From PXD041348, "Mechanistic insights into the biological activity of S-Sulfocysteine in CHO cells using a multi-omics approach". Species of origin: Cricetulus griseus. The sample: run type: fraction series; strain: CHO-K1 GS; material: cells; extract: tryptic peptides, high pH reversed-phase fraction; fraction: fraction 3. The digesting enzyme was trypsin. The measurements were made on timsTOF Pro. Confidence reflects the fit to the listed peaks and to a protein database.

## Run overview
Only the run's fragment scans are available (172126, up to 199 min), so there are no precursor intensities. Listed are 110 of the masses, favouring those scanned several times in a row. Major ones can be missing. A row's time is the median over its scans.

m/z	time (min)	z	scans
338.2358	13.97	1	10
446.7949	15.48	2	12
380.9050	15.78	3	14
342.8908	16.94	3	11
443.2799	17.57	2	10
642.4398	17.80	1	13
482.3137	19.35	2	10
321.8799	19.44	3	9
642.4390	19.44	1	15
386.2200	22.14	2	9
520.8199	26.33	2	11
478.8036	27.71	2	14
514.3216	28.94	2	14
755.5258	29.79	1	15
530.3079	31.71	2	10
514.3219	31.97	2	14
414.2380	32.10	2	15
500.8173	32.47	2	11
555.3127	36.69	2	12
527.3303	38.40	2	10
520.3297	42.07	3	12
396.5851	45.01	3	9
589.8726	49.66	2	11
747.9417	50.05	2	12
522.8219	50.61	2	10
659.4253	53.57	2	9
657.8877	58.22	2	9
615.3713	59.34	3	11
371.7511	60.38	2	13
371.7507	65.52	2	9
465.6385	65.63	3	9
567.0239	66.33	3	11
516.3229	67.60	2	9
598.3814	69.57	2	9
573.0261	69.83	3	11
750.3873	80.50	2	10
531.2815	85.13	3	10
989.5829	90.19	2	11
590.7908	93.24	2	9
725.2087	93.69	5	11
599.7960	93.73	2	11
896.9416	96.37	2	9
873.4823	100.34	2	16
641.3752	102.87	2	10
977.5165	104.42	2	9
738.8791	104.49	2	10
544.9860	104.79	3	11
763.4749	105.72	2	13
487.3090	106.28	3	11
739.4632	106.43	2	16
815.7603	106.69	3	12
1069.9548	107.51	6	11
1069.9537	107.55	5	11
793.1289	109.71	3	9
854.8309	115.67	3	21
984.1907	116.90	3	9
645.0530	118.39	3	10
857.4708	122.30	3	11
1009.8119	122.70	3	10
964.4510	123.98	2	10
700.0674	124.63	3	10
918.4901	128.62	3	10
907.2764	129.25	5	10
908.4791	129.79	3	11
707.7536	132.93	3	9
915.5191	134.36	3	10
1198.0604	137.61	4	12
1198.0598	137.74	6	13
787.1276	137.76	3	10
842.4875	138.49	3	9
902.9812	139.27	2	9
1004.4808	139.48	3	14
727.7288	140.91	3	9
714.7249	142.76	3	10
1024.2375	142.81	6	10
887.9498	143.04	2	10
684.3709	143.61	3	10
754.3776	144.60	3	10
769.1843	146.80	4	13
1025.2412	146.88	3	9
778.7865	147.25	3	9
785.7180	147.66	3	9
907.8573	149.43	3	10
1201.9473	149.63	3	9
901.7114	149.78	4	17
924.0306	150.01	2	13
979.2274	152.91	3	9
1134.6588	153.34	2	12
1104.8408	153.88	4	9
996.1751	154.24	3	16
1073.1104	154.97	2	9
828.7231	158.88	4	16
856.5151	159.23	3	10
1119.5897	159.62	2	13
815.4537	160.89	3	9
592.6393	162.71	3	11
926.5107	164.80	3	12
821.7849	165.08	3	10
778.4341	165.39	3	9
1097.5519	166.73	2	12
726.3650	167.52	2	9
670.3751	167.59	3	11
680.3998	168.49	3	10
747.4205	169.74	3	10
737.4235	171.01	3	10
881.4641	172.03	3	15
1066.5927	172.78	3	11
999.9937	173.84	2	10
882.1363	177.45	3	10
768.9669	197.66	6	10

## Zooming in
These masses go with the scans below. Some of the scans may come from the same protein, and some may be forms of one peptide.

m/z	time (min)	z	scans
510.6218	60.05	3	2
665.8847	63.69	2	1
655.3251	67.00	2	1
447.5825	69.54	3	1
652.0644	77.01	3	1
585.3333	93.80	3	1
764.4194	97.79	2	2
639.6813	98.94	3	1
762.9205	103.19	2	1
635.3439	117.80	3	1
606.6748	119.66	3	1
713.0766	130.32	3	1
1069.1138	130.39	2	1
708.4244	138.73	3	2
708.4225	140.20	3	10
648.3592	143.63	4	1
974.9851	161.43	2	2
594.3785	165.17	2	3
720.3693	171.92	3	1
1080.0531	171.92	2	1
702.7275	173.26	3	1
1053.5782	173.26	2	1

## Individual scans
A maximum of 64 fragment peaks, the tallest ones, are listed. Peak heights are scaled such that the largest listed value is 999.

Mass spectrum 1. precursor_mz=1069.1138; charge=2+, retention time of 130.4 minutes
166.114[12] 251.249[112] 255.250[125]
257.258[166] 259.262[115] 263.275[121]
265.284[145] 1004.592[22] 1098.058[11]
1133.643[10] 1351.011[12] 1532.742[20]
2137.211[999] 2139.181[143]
Peak assignments: 1004.592 y6, 1133.643 b8, 2137.211 precursor
Top candidate: (+304.21)-QIWSGSAVPVEDLK(+304.21)
Confidence: low
Protein: Bifunctional lysine-specific demethylase and histidyl-hydroxylase (Riox2, A0A061I8U2), if the peptide is right

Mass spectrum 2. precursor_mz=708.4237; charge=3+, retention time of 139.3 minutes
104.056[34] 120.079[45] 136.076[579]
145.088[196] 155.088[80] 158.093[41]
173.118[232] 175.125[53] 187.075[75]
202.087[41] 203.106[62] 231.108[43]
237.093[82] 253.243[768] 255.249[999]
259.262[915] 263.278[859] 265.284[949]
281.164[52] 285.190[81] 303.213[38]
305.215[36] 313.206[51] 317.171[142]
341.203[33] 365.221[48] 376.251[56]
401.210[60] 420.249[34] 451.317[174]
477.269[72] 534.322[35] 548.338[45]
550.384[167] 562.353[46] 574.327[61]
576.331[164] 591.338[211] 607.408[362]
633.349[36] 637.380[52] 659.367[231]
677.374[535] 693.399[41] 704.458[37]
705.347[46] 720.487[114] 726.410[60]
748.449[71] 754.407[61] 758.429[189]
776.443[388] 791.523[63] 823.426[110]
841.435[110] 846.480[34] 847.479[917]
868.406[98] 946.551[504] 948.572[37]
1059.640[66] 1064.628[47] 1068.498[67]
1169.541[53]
Peak assignments: 451.317 y1, 550.384 y2, 607.408 y3, 720.487 y4, 791.523 y5, 1064.628 y8, 420.249 b1, 477.269 b2, 576.331 b3, 677.374 b4, 776.443 b5, 847.479 b6, 946.551 b7, 1059.640 b8, 659.367 b4-H2O, 758.429 b5-H2O, 548.338 a3, 748.449 a5, 305.215 tag ion
Top candidate: (+304.21)-DGVTVAVISGEALGVK(+304.21)
Confidence: very high
Protein: Pirin (Pir, A0A061HUL9)

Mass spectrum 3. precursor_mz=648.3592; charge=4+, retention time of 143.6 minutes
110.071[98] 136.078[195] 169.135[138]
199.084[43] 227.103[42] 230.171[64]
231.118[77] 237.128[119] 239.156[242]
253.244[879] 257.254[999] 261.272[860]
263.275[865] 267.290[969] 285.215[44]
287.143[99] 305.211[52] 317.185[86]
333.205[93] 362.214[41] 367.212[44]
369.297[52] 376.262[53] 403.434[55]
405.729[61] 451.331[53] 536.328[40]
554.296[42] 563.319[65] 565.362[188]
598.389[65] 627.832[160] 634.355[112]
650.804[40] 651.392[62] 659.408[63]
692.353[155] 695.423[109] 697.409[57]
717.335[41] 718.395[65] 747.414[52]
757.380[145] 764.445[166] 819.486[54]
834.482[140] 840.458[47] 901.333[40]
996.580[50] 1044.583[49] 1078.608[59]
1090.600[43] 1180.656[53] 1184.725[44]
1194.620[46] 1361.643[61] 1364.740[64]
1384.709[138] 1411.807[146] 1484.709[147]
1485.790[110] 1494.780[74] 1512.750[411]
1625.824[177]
Peak assignments: 565.362 y2, 840.458 y12^2, 695.423 b3, 405.729 b4^2, 563.319 b7^2, 627.832 b8^2, 692.353 b9^2, 1512.750 b10, 1625.824 b11
Top candidate: (+304.21)-FRSDTITEEELVGLMNK(+304.21)
Confidence: high
Protein: Carbonyl reductase (NADPH) (CHCR2, Q924V2)

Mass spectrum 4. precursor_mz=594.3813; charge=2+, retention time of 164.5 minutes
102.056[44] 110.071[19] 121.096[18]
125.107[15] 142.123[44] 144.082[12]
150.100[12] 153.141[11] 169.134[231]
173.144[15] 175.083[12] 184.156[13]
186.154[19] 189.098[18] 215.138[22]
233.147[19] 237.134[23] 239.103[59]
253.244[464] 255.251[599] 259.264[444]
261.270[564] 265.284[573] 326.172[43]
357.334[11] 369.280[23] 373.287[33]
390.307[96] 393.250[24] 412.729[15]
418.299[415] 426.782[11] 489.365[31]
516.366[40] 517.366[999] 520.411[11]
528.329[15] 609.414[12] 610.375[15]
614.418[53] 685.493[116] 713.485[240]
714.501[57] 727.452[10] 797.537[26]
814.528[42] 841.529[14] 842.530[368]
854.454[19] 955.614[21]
Peak assignments: 233.147 y2, 418.299 b1, 517.366 b2, 614.418 b3, 713.485 b4, 842.530 b5, 955.614 b6, 215.138 y2-H2O, 390.307 a1, 685.493 a4, 326.172 int(PVE), 102.056 immonium E
Top candidate: (+304.21)-IVPVEITI
Confidence: very high
Protein: UMP-CMP kinase (Cmpk1, A0A9J7FEN5)

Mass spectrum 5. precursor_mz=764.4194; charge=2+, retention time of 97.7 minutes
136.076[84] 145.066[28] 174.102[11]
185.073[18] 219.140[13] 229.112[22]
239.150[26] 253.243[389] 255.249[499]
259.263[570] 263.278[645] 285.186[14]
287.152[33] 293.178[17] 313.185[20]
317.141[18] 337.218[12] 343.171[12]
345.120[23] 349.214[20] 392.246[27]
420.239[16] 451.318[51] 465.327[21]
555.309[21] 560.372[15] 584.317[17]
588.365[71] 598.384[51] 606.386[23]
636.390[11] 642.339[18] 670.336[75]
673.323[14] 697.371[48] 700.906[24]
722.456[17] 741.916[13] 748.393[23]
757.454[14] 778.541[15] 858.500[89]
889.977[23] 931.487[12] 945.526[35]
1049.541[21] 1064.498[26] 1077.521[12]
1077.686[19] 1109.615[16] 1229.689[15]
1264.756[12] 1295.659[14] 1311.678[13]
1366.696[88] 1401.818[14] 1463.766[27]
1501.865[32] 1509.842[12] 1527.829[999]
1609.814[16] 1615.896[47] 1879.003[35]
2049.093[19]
Peak assignments: 451.318 y1, 598.384 y2, 858.500 y4, 945.526 y5, 420.239 b1, 670.336 b3, 1077.521 b6, 392.246 a1, 555.309 a2, 642.339 a3, 1527.829 precursor, 136.076 immonium Y
Top candidate: (+304.21)-DYSPYFK(+304.21)
Confidence: high
Protein: Keratin, type I cytoskeletal 14 (KRT14, P02533, Homo sapiens) (or a close relative), a common contaminant

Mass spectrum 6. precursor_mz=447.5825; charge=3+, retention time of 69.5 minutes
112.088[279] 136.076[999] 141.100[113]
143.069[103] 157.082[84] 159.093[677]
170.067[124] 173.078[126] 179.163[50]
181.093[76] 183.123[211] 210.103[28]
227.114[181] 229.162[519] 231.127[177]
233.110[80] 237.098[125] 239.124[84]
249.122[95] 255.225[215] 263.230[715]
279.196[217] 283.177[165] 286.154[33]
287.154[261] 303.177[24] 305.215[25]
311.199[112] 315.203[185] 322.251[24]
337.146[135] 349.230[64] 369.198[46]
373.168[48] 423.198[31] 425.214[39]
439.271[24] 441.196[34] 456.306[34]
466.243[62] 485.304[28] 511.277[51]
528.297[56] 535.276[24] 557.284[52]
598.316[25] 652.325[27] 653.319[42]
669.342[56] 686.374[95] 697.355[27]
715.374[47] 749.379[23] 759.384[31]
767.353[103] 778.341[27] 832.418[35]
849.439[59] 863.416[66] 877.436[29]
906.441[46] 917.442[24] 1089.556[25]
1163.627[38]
Peak assignments: 303.177 y2, 466.243 y3, 652.325 y4, 767.353 y5, 286.154 y2-NH3, 511.277 b5-NH3^2, 112.088 immonium R-NH3, 136.076 immonium Y, 159.093 immonium W, 305.215 tag ion
Top candidate: (+304.21)-IRDWYQR
Confidence: low
Protein: Keratin, type I cytoskeletal 14 (KRT14, P02533, Homo sapiens) (or a close relative), a common contaminant, if the peptide is right

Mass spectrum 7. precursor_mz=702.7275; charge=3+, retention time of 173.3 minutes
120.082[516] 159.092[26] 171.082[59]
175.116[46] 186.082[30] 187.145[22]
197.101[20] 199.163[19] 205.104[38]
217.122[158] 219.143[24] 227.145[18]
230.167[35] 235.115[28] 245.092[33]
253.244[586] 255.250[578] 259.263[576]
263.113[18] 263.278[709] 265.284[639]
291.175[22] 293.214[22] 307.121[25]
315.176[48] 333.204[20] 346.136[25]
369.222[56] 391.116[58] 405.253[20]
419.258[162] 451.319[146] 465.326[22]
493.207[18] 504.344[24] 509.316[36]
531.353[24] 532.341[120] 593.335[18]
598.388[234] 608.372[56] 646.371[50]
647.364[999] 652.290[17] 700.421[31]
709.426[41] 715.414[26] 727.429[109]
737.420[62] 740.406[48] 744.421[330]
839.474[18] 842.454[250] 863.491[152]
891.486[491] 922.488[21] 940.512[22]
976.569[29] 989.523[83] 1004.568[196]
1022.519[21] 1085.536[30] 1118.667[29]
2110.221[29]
Peak assignments: 451.319 y1, 598.388 y2, 727.429 y3, 842.454 y4, 989.523 y5, 419.258 b1, 532.341 b2, 647.364 b3, 744.421 b4, 891.486 b5, 1004.568 b6, 709.426 y3-H2O, 504.344 a2, 863.491 a5, 120.082 immonium F
Top candidate: (+304.21)-NLDPFLLFDEFK(+304.21)
Confidence: very high
Protein: Pirin (Pir, A0A061HUL9)
Further peaks fit a co-eluting peptide: (+304.21)-FGVEQGVDMVFASFIR [z=3] - 593.335 y5, 608.372 b3, 740.406 y6, 839.474 y7, 922.488 b6, 1085.536 y9

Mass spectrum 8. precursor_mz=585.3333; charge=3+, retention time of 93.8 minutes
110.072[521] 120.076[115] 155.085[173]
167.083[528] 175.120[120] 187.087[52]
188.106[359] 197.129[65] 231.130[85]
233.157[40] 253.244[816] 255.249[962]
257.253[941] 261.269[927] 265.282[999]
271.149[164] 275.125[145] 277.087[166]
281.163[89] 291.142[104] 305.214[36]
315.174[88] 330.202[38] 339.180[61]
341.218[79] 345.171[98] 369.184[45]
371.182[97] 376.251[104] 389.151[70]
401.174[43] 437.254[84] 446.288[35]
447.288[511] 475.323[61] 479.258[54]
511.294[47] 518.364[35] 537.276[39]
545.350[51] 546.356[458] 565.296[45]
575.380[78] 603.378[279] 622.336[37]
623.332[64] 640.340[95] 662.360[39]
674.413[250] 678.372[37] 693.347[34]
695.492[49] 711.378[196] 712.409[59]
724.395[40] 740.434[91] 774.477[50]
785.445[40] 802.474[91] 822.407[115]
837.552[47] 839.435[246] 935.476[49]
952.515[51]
Peak assignments: 175.120 y1, 511.294 y5, 640.340 y6, 711.378 y7, 839.435 y8, 952.515 y9, 376.251 b1, 447.288 b2, 546.356 b3, 674.413 b4, 802.474 b5, 437.254 y4-NH3, 622.336 y6-H2O, 822.407 y8-NH3, 785.445 b5-NH3, 518.364 a3, 774.477 a5, 305.214 tag ion
Top candidate: (+304.21)-AAVQQLQAEGLS(-18.01)PR
Confidence: moderate
Protein: Carbonyl reductase (NADPH) (CHCR2, Q924V2), if the peptide is right

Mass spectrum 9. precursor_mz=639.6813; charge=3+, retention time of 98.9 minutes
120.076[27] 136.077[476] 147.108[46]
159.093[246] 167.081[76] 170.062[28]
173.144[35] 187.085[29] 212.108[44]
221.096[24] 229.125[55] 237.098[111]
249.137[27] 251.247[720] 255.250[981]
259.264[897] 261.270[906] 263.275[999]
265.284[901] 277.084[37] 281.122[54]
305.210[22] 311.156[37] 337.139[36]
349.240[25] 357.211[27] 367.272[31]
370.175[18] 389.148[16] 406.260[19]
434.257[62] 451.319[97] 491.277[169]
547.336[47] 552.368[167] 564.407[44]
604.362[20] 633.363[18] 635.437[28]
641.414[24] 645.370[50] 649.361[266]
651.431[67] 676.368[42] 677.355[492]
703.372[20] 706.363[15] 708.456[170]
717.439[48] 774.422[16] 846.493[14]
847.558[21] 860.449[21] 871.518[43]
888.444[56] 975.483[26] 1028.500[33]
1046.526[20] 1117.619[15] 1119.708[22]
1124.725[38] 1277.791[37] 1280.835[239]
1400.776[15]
Peak assignments: 451.319 y1, 552.368 y2, 651.431 y3, 708.456 y4, 871.518 y5, 434.257 b1, 491.277 b2, 677.355 b3, 888.444 b5, 975.483 b6, 1046.526 b7, 1028.500 b7-H2O, 406.260 a1, 649.361 a3, 136.077 immonium Y, 159.093 immonium W
Top candidate: (+304.21)-EGWPNSAYGVTK(+304.21)
Confidence: very high
Protein: Carbonyl reductase (NADPH) (CHCR2, Q924V2)

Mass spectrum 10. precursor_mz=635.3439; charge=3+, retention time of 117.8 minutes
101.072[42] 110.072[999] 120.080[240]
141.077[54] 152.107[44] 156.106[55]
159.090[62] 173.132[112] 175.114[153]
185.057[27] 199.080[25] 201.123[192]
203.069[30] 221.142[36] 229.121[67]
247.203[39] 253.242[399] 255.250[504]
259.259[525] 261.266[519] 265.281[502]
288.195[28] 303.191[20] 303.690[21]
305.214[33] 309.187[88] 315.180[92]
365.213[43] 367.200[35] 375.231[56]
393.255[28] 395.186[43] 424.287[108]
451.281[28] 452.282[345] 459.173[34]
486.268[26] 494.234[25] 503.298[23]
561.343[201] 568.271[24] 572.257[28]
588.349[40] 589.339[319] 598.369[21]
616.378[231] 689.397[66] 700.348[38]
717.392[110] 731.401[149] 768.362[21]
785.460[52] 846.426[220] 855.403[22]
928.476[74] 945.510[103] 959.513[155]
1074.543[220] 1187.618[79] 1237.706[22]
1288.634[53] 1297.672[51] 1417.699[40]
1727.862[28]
Peak assignments: 375.231 y3, 503.298 y4, 616.378 y5, 731.401 y6, 846.426 y7, 959.513 y8, 1074.543 y9, 1187.618 y10, 452.282 b1, 589.339 b2, 717.392 b3, 945.510 b5, 1288.634 b8, 486.268 y4-NH3, 598.369 y5-H2O, 1297.672 y11-H2O, 928.476 b5-NH3, 424.287 a1, 561.343 a2, 689.397 a3, 201.123 int(SI), 459.173 int(DIDD), 494.234 int(HQLD), 101.072 immonium Q, 110.072 immonium H, 120.080 immonium F, 305.214 tag ion
Top candidate: (+304.21)-FHQLDIDDLQSIR
Confidence: very high
Protein: Carbonyl reductase (NADPH) (CHCR2, Q924V2)

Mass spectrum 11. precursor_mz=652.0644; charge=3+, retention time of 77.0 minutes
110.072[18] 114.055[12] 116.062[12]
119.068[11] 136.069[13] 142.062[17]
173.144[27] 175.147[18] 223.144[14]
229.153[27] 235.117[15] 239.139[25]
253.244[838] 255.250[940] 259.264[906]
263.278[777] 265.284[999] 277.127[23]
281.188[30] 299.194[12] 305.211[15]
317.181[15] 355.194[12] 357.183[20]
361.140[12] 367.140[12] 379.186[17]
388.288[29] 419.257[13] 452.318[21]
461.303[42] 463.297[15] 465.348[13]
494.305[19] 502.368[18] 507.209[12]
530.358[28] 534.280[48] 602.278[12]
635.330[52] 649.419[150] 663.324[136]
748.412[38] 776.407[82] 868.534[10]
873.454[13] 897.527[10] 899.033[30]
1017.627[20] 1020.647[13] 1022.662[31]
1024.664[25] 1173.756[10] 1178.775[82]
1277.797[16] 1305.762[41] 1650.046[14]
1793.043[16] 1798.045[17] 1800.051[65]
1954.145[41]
Peak assignments: 649.419 y3, 1178.775 y5, 419.257 b1, 534.280 b2, 663.324 b3, 776.407 b4, 873.454 b5, 1305.762 b6, 635.330 a3, 748.412 a4, 305.211 tag ion
Top candidate: (+304.21)-NDEIPK(+304.21)PTK(+304.21)
Confidence: high
Protein: Pirin (Pir, A0A061HUL9)

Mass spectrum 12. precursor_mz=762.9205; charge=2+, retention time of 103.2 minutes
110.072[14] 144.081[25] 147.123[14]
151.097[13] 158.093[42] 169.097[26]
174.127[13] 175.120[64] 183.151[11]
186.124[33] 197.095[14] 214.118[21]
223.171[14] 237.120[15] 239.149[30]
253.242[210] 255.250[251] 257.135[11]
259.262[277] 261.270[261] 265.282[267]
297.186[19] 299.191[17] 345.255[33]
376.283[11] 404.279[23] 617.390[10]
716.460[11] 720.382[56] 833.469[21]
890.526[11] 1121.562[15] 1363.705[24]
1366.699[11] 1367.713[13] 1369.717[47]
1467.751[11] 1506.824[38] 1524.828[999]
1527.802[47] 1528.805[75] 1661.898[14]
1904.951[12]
Peak assignments: 175.120 y1, 1121.562 y10, 404.279 b1, 617.390 b3, 716.460 b4, 890.526 b6, 158.093 y1-NH3, 376.283 a1, 1524.828 precursor
Top candidate: (+304.21)-VVNVSSMESLR
Confidence: high
Protein: a variant or close relative of Carbonyl reductase (NADPH) (CHCR2, Q924V2)

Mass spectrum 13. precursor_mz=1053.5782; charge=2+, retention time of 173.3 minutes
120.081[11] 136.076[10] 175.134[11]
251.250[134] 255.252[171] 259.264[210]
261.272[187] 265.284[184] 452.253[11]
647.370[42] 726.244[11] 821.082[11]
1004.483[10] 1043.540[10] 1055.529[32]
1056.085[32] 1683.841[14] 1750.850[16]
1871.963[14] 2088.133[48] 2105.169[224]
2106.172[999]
Peak assignments: 647.370 b3, 2106.172 precursor, 120.081 immonium F
Top candidate: (+304.21)-NLDPFLLFDEFK(+304.21)
Confidence: low
Protein: Pirin (Pir, A0A061HUL9), if the peptide is right

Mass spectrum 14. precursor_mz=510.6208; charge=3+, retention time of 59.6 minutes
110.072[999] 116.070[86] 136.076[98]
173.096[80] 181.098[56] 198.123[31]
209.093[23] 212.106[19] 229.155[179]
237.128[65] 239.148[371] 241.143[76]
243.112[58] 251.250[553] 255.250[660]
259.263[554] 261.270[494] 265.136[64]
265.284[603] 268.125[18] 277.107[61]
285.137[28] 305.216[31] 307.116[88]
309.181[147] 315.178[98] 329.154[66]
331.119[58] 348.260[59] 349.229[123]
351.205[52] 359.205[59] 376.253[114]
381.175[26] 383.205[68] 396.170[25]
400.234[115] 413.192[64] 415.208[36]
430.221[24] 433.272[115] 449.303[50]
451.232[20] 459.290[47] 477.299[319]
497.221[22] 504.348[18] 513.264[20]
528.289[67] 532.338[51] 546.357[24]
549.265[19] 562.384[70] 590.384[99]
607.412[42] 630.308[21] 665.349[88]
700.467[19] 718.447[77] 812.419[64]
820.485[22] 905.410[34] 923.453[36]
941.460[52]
Peak assignments: 400.234 y3, 528.289 y4, 665.349 y5, 812.419 y6, 376.253 b1, 477.299 b2, 590.384 b3, 718.447 b4, 383.205 y3-NH3, 923.453 y7-NH3, 459.290 b2-H2O, 348.260 a1, 449.303 a2, 562.384 a3, 413.192 int(QFH), 110.072 immonium H, 305.216 tag ion
Top candidate: (+304.21)-ATIQFHQPQR
Confidence: very high
Protein: Bifunctional lysine-specific demethylase and histidyl-hydroxylase (Riox2, A0A061I8U2)

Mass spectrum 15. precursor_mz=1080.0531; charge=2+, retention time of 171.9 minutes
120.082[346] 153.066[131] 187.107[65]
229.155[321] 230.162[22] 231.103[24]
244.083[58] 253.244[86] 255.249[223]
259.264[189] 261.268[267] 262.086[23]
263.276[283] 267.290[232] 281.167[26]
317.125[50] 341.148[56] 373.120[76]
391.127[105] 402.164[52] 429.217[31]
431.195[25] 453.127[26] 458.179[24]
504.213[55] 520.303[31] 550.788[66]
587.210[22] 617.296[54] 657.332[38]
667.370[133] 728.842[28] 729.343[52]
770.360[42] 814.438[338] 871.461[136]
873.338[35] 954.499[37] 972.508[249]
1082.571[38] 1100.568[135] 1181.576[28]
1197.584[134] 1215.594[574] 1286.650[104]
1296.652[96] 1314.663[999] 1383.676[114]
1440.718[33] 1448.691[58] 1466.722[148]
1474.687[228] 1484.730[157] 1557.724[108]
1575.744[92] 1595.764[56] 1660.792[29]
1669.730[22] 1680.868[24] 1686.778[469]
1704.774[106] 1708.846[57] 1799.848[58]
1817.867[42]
Peak assignments: 229.155 y2, 520.303 b2, 667.370 b3, 814.438 b4, 871.461 b5, 972.508 b6, 1100.568 b7, 1215.594 b8, 1314.663 b9, 1474.687 b10, 1575.744 b11, 1704.774 b12, 1817.867 b13, 954.499 b6-H2O, 1197.584 b8-H2O, 1296.652 b9-H2O, 1557.724 b11-H2O, 1686.778 b12-H2O, 1799.848 b13-H2O, 262.086 int(C(+57.02)T), 391.127 int(C(+57.02)TE), 402.164 int(GTQD), 504.213 int(C(+57.02)TEL), 120.082 immonium F
Top candidate: (+304.21)-TNFFGTQDVC(+57.02)TELLPL
Confidence: very high
Protein: Carbonyl reductase (NADPH) (CHCR2, Q924V2)

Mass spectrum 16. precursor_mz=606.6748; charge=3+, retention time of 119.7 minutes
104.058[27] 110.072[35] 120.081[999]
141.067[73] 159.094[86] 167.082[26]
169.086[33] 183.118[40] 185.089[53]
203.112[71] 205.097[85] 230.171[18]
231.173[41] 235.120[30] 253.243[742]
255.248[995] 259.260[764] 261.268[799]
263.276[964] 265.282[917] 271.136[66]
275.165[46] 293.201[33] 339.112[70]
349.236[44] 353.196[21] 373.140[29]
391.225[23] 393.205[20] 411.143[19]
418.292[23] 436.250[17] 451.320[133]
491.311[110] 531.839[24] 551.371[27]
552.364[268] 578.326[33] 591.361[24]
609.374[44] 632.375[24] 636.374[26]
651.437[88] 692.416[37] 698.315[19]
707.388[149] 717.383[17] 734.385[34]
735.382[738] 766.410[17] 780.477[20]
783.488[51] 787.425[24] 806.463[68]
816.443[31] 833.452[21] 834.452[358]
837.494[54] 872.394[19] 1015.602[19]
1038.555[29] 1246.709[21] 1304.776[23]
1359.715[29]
Peak assignments: 451.320 y1, 552.364 y2, 651.437 y3, 780.477 y4, 837.494 y5, 491.311 b2, 735.382 b4, 834.452 b5, 1038.555 b7, 717.383 b4-H2O, 816.443 b5-H2O, 707.388 a4, 120.081 immonium F
Top candidate: (+304.21)-SVDEVFGEVTK(+304.21)
Confidence: very high
Protein: UMP-CMP kinase (Cmpk1, A0A9J7FEN5)

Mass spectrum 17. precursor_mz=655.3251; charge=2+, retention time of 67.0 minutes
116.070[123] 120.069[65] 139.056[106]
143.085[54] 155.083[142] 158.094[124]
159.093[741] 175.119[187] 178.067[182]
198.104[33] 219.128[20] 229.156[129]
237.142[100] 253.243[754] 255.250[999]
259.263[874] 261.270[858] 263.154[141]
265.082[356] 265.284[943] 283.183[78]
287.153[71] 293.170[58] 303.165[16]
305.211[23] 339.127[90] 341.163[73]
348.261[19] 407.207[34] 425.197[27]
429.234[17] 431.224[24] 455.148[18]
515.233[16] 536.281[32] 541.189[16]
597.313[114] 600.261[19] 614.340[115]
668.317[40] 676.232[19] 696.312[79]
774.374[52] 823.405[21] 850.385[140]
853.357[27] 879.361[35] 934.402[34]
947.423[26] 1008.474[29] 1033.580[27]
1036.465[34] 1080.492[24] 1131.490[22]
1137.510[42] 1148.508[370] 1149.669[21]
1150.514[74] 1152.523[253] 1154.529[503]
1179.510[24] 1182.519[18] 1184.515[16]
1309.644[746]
Peak assignments: 175.119 y1, 614.340 y5, 774.374 y6, 934.402 y7, 536.281 b2, 696.312 b3, 850.385 b5, 1036.465 b6, 158.094 y1-NH3, 597.313 y5-NH3, 668.317 a3, 1008.474 a6, 1309.644 precursor, 159.093 immonium W
Top candidate: (+304.21)-AC(+57.02)C(+57.02)PGWVR
Confidence: high
Protein: Carbonyl reductase (NADPH) (CHCR2, Q924V2)

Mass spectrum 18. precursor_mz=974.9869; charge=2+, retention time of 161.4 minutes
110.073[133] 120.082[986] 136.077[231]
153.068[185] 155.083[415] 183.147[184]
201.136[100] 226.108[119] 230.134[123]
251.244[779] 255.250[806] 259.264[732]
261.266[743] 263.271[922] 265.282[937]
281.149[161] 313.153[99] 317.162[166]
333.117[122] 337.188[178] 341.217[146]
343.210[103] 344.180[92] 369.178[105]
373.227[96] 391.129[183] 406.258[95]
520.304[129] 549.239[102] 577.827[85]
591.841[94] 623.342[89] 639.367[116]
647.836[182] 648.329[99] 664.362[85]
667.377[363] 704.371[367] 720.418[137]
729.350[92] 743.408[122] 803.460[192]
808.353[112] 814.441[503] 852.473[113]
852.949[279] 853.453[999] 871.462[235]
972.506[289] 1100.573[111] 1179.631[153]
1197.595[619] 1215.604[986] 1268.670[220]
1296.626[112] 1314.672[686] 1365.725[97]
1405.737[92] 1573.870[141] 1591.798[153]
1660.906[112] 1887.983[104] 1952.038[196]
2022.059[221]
Compared with scan 15, the neutral mass is about 210.13 Da lighter. The peaks in common include that scan's b2, b3, b4, b5, b6, b7, b8 and b9.
Peak assignments: 406.258 b1, 520.304 b2, 667.377 b3, 814.441 b4, 871.462 b5, 972.506 b6, 1100.573 b7, 1215.604 b8, 1314.672 b9, 853.453 b5-H2O, 1197.595 b8-H2O, 639.367 a3, 344.180 int(TEL), 391.129 int(C(+57.02)TE), 120.082 immonium F
Top candidate: (+304.21)-TNFFGTQDVC(+57.02)TELL
Confidence: very high
Protein: Carbonyl reductase (NADPH) (CHCR2, Q924V2)

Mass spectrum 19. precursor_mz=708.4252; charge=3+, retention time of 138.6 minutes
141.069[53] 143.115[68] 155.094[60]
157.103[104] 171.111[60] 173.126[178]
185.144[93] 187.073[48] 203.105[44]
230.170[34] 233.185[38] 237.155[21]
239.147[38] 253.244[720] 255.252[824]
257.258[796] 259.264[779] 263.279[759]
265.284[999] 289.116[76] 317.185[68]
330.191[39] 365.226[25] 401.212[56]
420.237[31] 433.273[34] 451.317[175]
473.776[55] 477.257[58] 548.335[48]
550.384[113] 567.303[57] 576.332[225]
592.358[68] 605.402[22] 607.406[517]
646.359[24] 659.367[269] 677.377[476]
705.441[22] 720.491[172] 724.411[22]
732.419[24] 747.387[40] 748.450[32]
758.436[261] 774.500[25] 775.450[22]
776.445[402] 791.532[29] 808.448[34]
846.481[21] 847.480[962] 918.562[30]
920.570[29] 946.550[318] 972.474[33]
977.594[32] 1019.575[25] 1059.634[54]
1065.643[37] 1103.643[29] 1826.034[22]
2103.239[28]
Same precursor as scan 2. Recurring here: scan 2's b6, b7, b8, y1, y2, y3, y4 and y5.
Peak assignments: 451.317 y1, 550.384 y2, 607.406 y3, 720.491 y4, 791.532 y5, 920.570 y6, 977.594 y7, 420.237 b1, 477.257 b2, 576.332 b3, 677.377 b4, 776.445 b5, 847.480 b6, 946.550 b7, 1059.634 b8, 774.500 y5-NH3, 659.367 b4-H2O, 758.436 b5-H2O, 548.335 a3, 748.450 a5
Top candidate: (+304.21)-DGVTVAVISGEALGVK(+304.21)
Confidence: very high
Protein: Pirin (Pir, A0A061HUL9)

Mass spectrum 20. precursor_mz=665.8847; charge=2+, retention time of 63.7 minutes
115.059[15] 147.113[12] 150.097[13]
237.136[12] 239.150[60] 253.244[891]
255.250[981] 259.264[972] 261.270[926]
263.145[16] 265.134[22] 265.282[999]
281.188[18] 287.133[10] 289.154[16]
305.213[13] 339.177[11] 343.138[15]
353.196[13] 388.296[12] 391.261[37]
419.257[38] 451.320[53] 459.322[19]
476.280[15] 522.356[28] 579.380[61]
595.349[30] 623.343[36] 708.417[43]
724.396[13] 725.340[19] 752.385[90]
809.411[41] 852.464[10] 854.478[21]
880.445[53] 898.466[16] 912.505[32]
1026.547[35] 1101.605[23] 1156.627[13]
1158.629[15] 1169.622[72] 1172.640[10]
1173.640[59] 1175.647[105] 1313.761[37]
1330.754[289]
Peak assignments: 451.320 y1, 522.356 y2, 579.380 y3, 708.417 y4, 912.505 y6, 419.257 b1, 476.280 b2, 623.343 b3, 752.385 b4, 809.411 b5, 880.445 b6, 391.261 a1, 595.349 a3, 724.396 a4, 1330.754 precursor, 305.213 tag ion
Top candidate: (+304.21)-NGFEGAK(+304.21)
Confidence: high
Protein: Pirin (Pir, A0A061HUL9)

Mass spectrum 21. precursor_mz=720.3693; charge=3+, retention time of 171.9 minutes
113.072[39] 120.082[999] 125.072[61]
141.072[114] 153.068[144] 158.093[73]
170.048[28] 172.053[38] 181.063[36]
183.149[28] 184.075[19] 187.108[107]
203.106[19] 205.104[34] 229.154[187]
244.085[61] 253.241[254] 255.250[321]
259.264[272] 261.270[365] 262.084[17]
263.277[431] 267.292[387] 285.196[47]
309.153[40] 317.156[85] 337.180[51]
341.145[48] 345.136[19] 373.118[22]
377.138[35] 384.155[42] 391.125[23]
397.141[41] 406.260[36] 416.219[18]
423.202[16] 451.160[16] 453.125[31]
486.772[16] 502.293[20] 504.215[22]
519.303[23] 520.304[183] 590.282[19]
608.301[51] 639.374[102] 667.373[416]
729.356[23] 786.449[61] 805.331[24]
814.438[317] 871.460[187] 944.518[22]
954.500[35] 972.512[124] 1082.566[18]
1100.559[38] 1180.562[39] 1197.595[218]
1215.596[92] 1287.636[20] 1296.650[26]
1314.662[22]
The same neutral mass as scan 15, in a different charge state and at about the same time. Shared peaks include scan 15's b3, b4, b5, b6, b7, b8, b9 and y2.
Peak assignments: 229.154 y2, 944.518 y8, 406.260 b1, 520.304 b2, 667.373 b3, 814.438 b4, 871.460 b5, 972.512 b6, 1100.559 b7, 1215.596 b8, 1314.662 b9, 502.293 b2-H2O, 954.500 b6-H2O, 1082.566 b7-H2O, 1197.595 b8-H2O, 1296.650 b9-H2O, 639.374 a3, 786.449 a4, 262.084 int(C(+57.02)T), 373.118 int(C(+57.02)TE-H2O), 391.125 int(C(+57.02)TE), 504.215 int(C(+57.02)TEL), 120.082 immonium F
Top candidate: (+304.21)-TNFFGTQDVC(+57.02)TELLPL
Confidence: very high
Protein: Carbonyl reductase (NADPH) (CHCR2, Q924V2)

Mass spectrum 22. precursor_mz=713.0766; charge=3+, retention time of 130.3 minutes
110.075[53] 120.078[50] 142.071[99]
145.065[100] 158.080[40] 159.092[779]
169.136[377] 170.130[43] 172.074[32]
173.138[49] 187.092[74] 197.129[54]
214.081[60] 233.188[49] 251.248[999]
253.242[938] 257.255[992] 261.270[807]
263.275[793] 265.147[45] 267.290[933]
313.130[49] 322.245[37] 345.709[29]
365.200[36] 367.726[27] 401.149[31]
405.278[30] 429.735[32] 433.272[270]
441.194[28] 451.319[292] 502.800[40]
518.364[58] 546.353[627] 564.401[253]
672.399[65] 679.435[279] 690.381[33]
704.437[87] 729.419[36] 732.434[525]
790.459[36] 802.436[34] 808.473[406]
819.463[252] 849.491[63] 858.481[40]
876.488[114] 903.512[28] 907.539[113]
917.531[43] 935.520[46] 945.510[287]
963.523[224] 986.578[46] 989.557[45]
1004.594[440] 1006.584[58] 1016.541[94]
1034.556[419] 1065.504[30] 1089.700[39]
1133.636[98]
Peak assignments: 451.319 y1, 564.401 y2, 679.435 y3, 808.473 y4, 907.539 y5, 1004.594 y6, 502.800 y6^2, 433.272 b1, 546.353 b2, 732.434 b3, 819.463 b4, 876.488 b5, 963.523 b6, 1034.556 b7, 1133.636 b8, 790.459 y4-H2O, 986.578 y6-H2O, 802.436 b4-NH3, 858.481 b5-H2O, 945.510 b6-H2O, 1016.541 b7-H2O, 405.278 a1, 518.364 a2, 704.437 a3, 935.520 a6, 197.129 int(VP), 441.194 int(PVED), 159.092 immonium W
Top candidate: (+304.21)-QIWSGSAVPVEDLK(+304.21)
Confidence: very high
Protein: Bifunctional lysine-specific demethylase and histidyl-hydroxylase (Riox2, A0A061I8U2)

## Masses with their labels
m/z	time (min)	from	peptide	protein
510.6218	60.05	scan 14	(+304.21)-ATIQFHQPQR	Riox2
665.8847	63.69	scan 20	(+304.21)-NGFEGAK(+304.21)	Pir
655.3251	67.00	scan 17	(+304.21)-AC(+57.02)C(+57.02)PGWVR	CHCR2
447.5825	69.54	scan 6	(+304.21)-IRDWYQR (only a guess)	KRT14 of Homo sapiens (or a close relative), a contaminant, if the peptide is right
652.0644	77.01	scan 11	(+304.21)-NDEIPK(+304.21)PTK(+304.21)	Pir
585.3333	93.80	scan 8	(+304.21)-AAVQQLQAEGLS(-18.01)PR (uncertain)	CHCR2, if the peptide is right
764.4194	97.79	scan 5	(+304.21)-DYSPYFK(+304.21)	KRT14 of Homo sapiens (or a close relative), a contaminant
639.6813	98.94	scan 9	(+304.21)-EGWPNSAYGVTK(+304.21)	CHCR2
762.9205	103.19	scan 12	(+304.21)-VVNVSSMESLR	a variant or close relative of CHCR2
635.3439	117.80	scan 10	(+304.21)-FHQLDIDDLQSIR	CHCR2
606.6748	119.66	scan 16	(+304.21)-SVDEVFGEVTK(+304.21)	Cmpk1
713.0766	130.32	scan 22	(+304.21)-QIWSGSAVPVEDLK(+304.21)	Riox2
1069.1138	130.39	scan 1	(+304.21)-QIWSGSAVPVEDLK(+304.21) (uncertain)	Riox2, if the peptide is right
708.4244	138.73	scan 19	(+304.21)-DGVTVAVISGEALGVK(+304.21)	Pir
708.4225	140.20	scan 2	(+304.21)-DGVTVAVISGEALGVK(+304.21)	Pir
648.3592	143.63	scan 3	(+304.21)-FRSDTITEEELVGLMNK(+304.21)	CHCR2
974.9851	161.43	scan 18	(+304.21)-TNFFGTQDVC(+57.02)TELL	CHCR2
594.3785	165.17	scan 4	(+304.21)-IVPVEITI	Cmpk1
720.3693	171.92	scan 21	(+304.21)-TNFFGTQDVC(+57.02)TELLPL	CHCR2
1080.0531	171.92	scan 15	(+304.21)-TNFFGTQDVC(+57.02)TELLPL	CHCR2
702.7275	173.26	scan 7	(+304.21)-NLDPFLLFDEFK(+304.21)	Pir
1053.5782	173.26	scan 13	(+304.21)-NLDPFLLFDEFK(+304.21) (uncertain)	Pir, if the peptide is right

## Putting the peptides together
- Scans 2, 7, 11, 19 and 20: 4 peptides of Pirin (Pir, A0A061HUL9). These scans cover residues 35-46, 136-160 and 276-282 of its 290 residues. Scan 13 may belong here too.
- Scans 3, 9, 10, 12, 15, 17, 18 and 21: 7 peptides of Carbonyl reductase (NADPH) (CHCR2, Q924V2) or of its close relatives. Scan 8 may belong here too.
- Scans 4 and 16: 2 peptides of UMP-CMP kinase (Cmpk1, A0A9J7FEN5). These scans cover residues 120-127 and 238-248 of its 254 residues.
- Scans 14 and 22: 2 peptides of Bifunctional lysine-specific demethylase and histidyl-hydroxylase (Riox2, A0A061I8U2). These scans cover residues 133-142 and 429-442 of its 465 residues. Scan 1 may belong here too.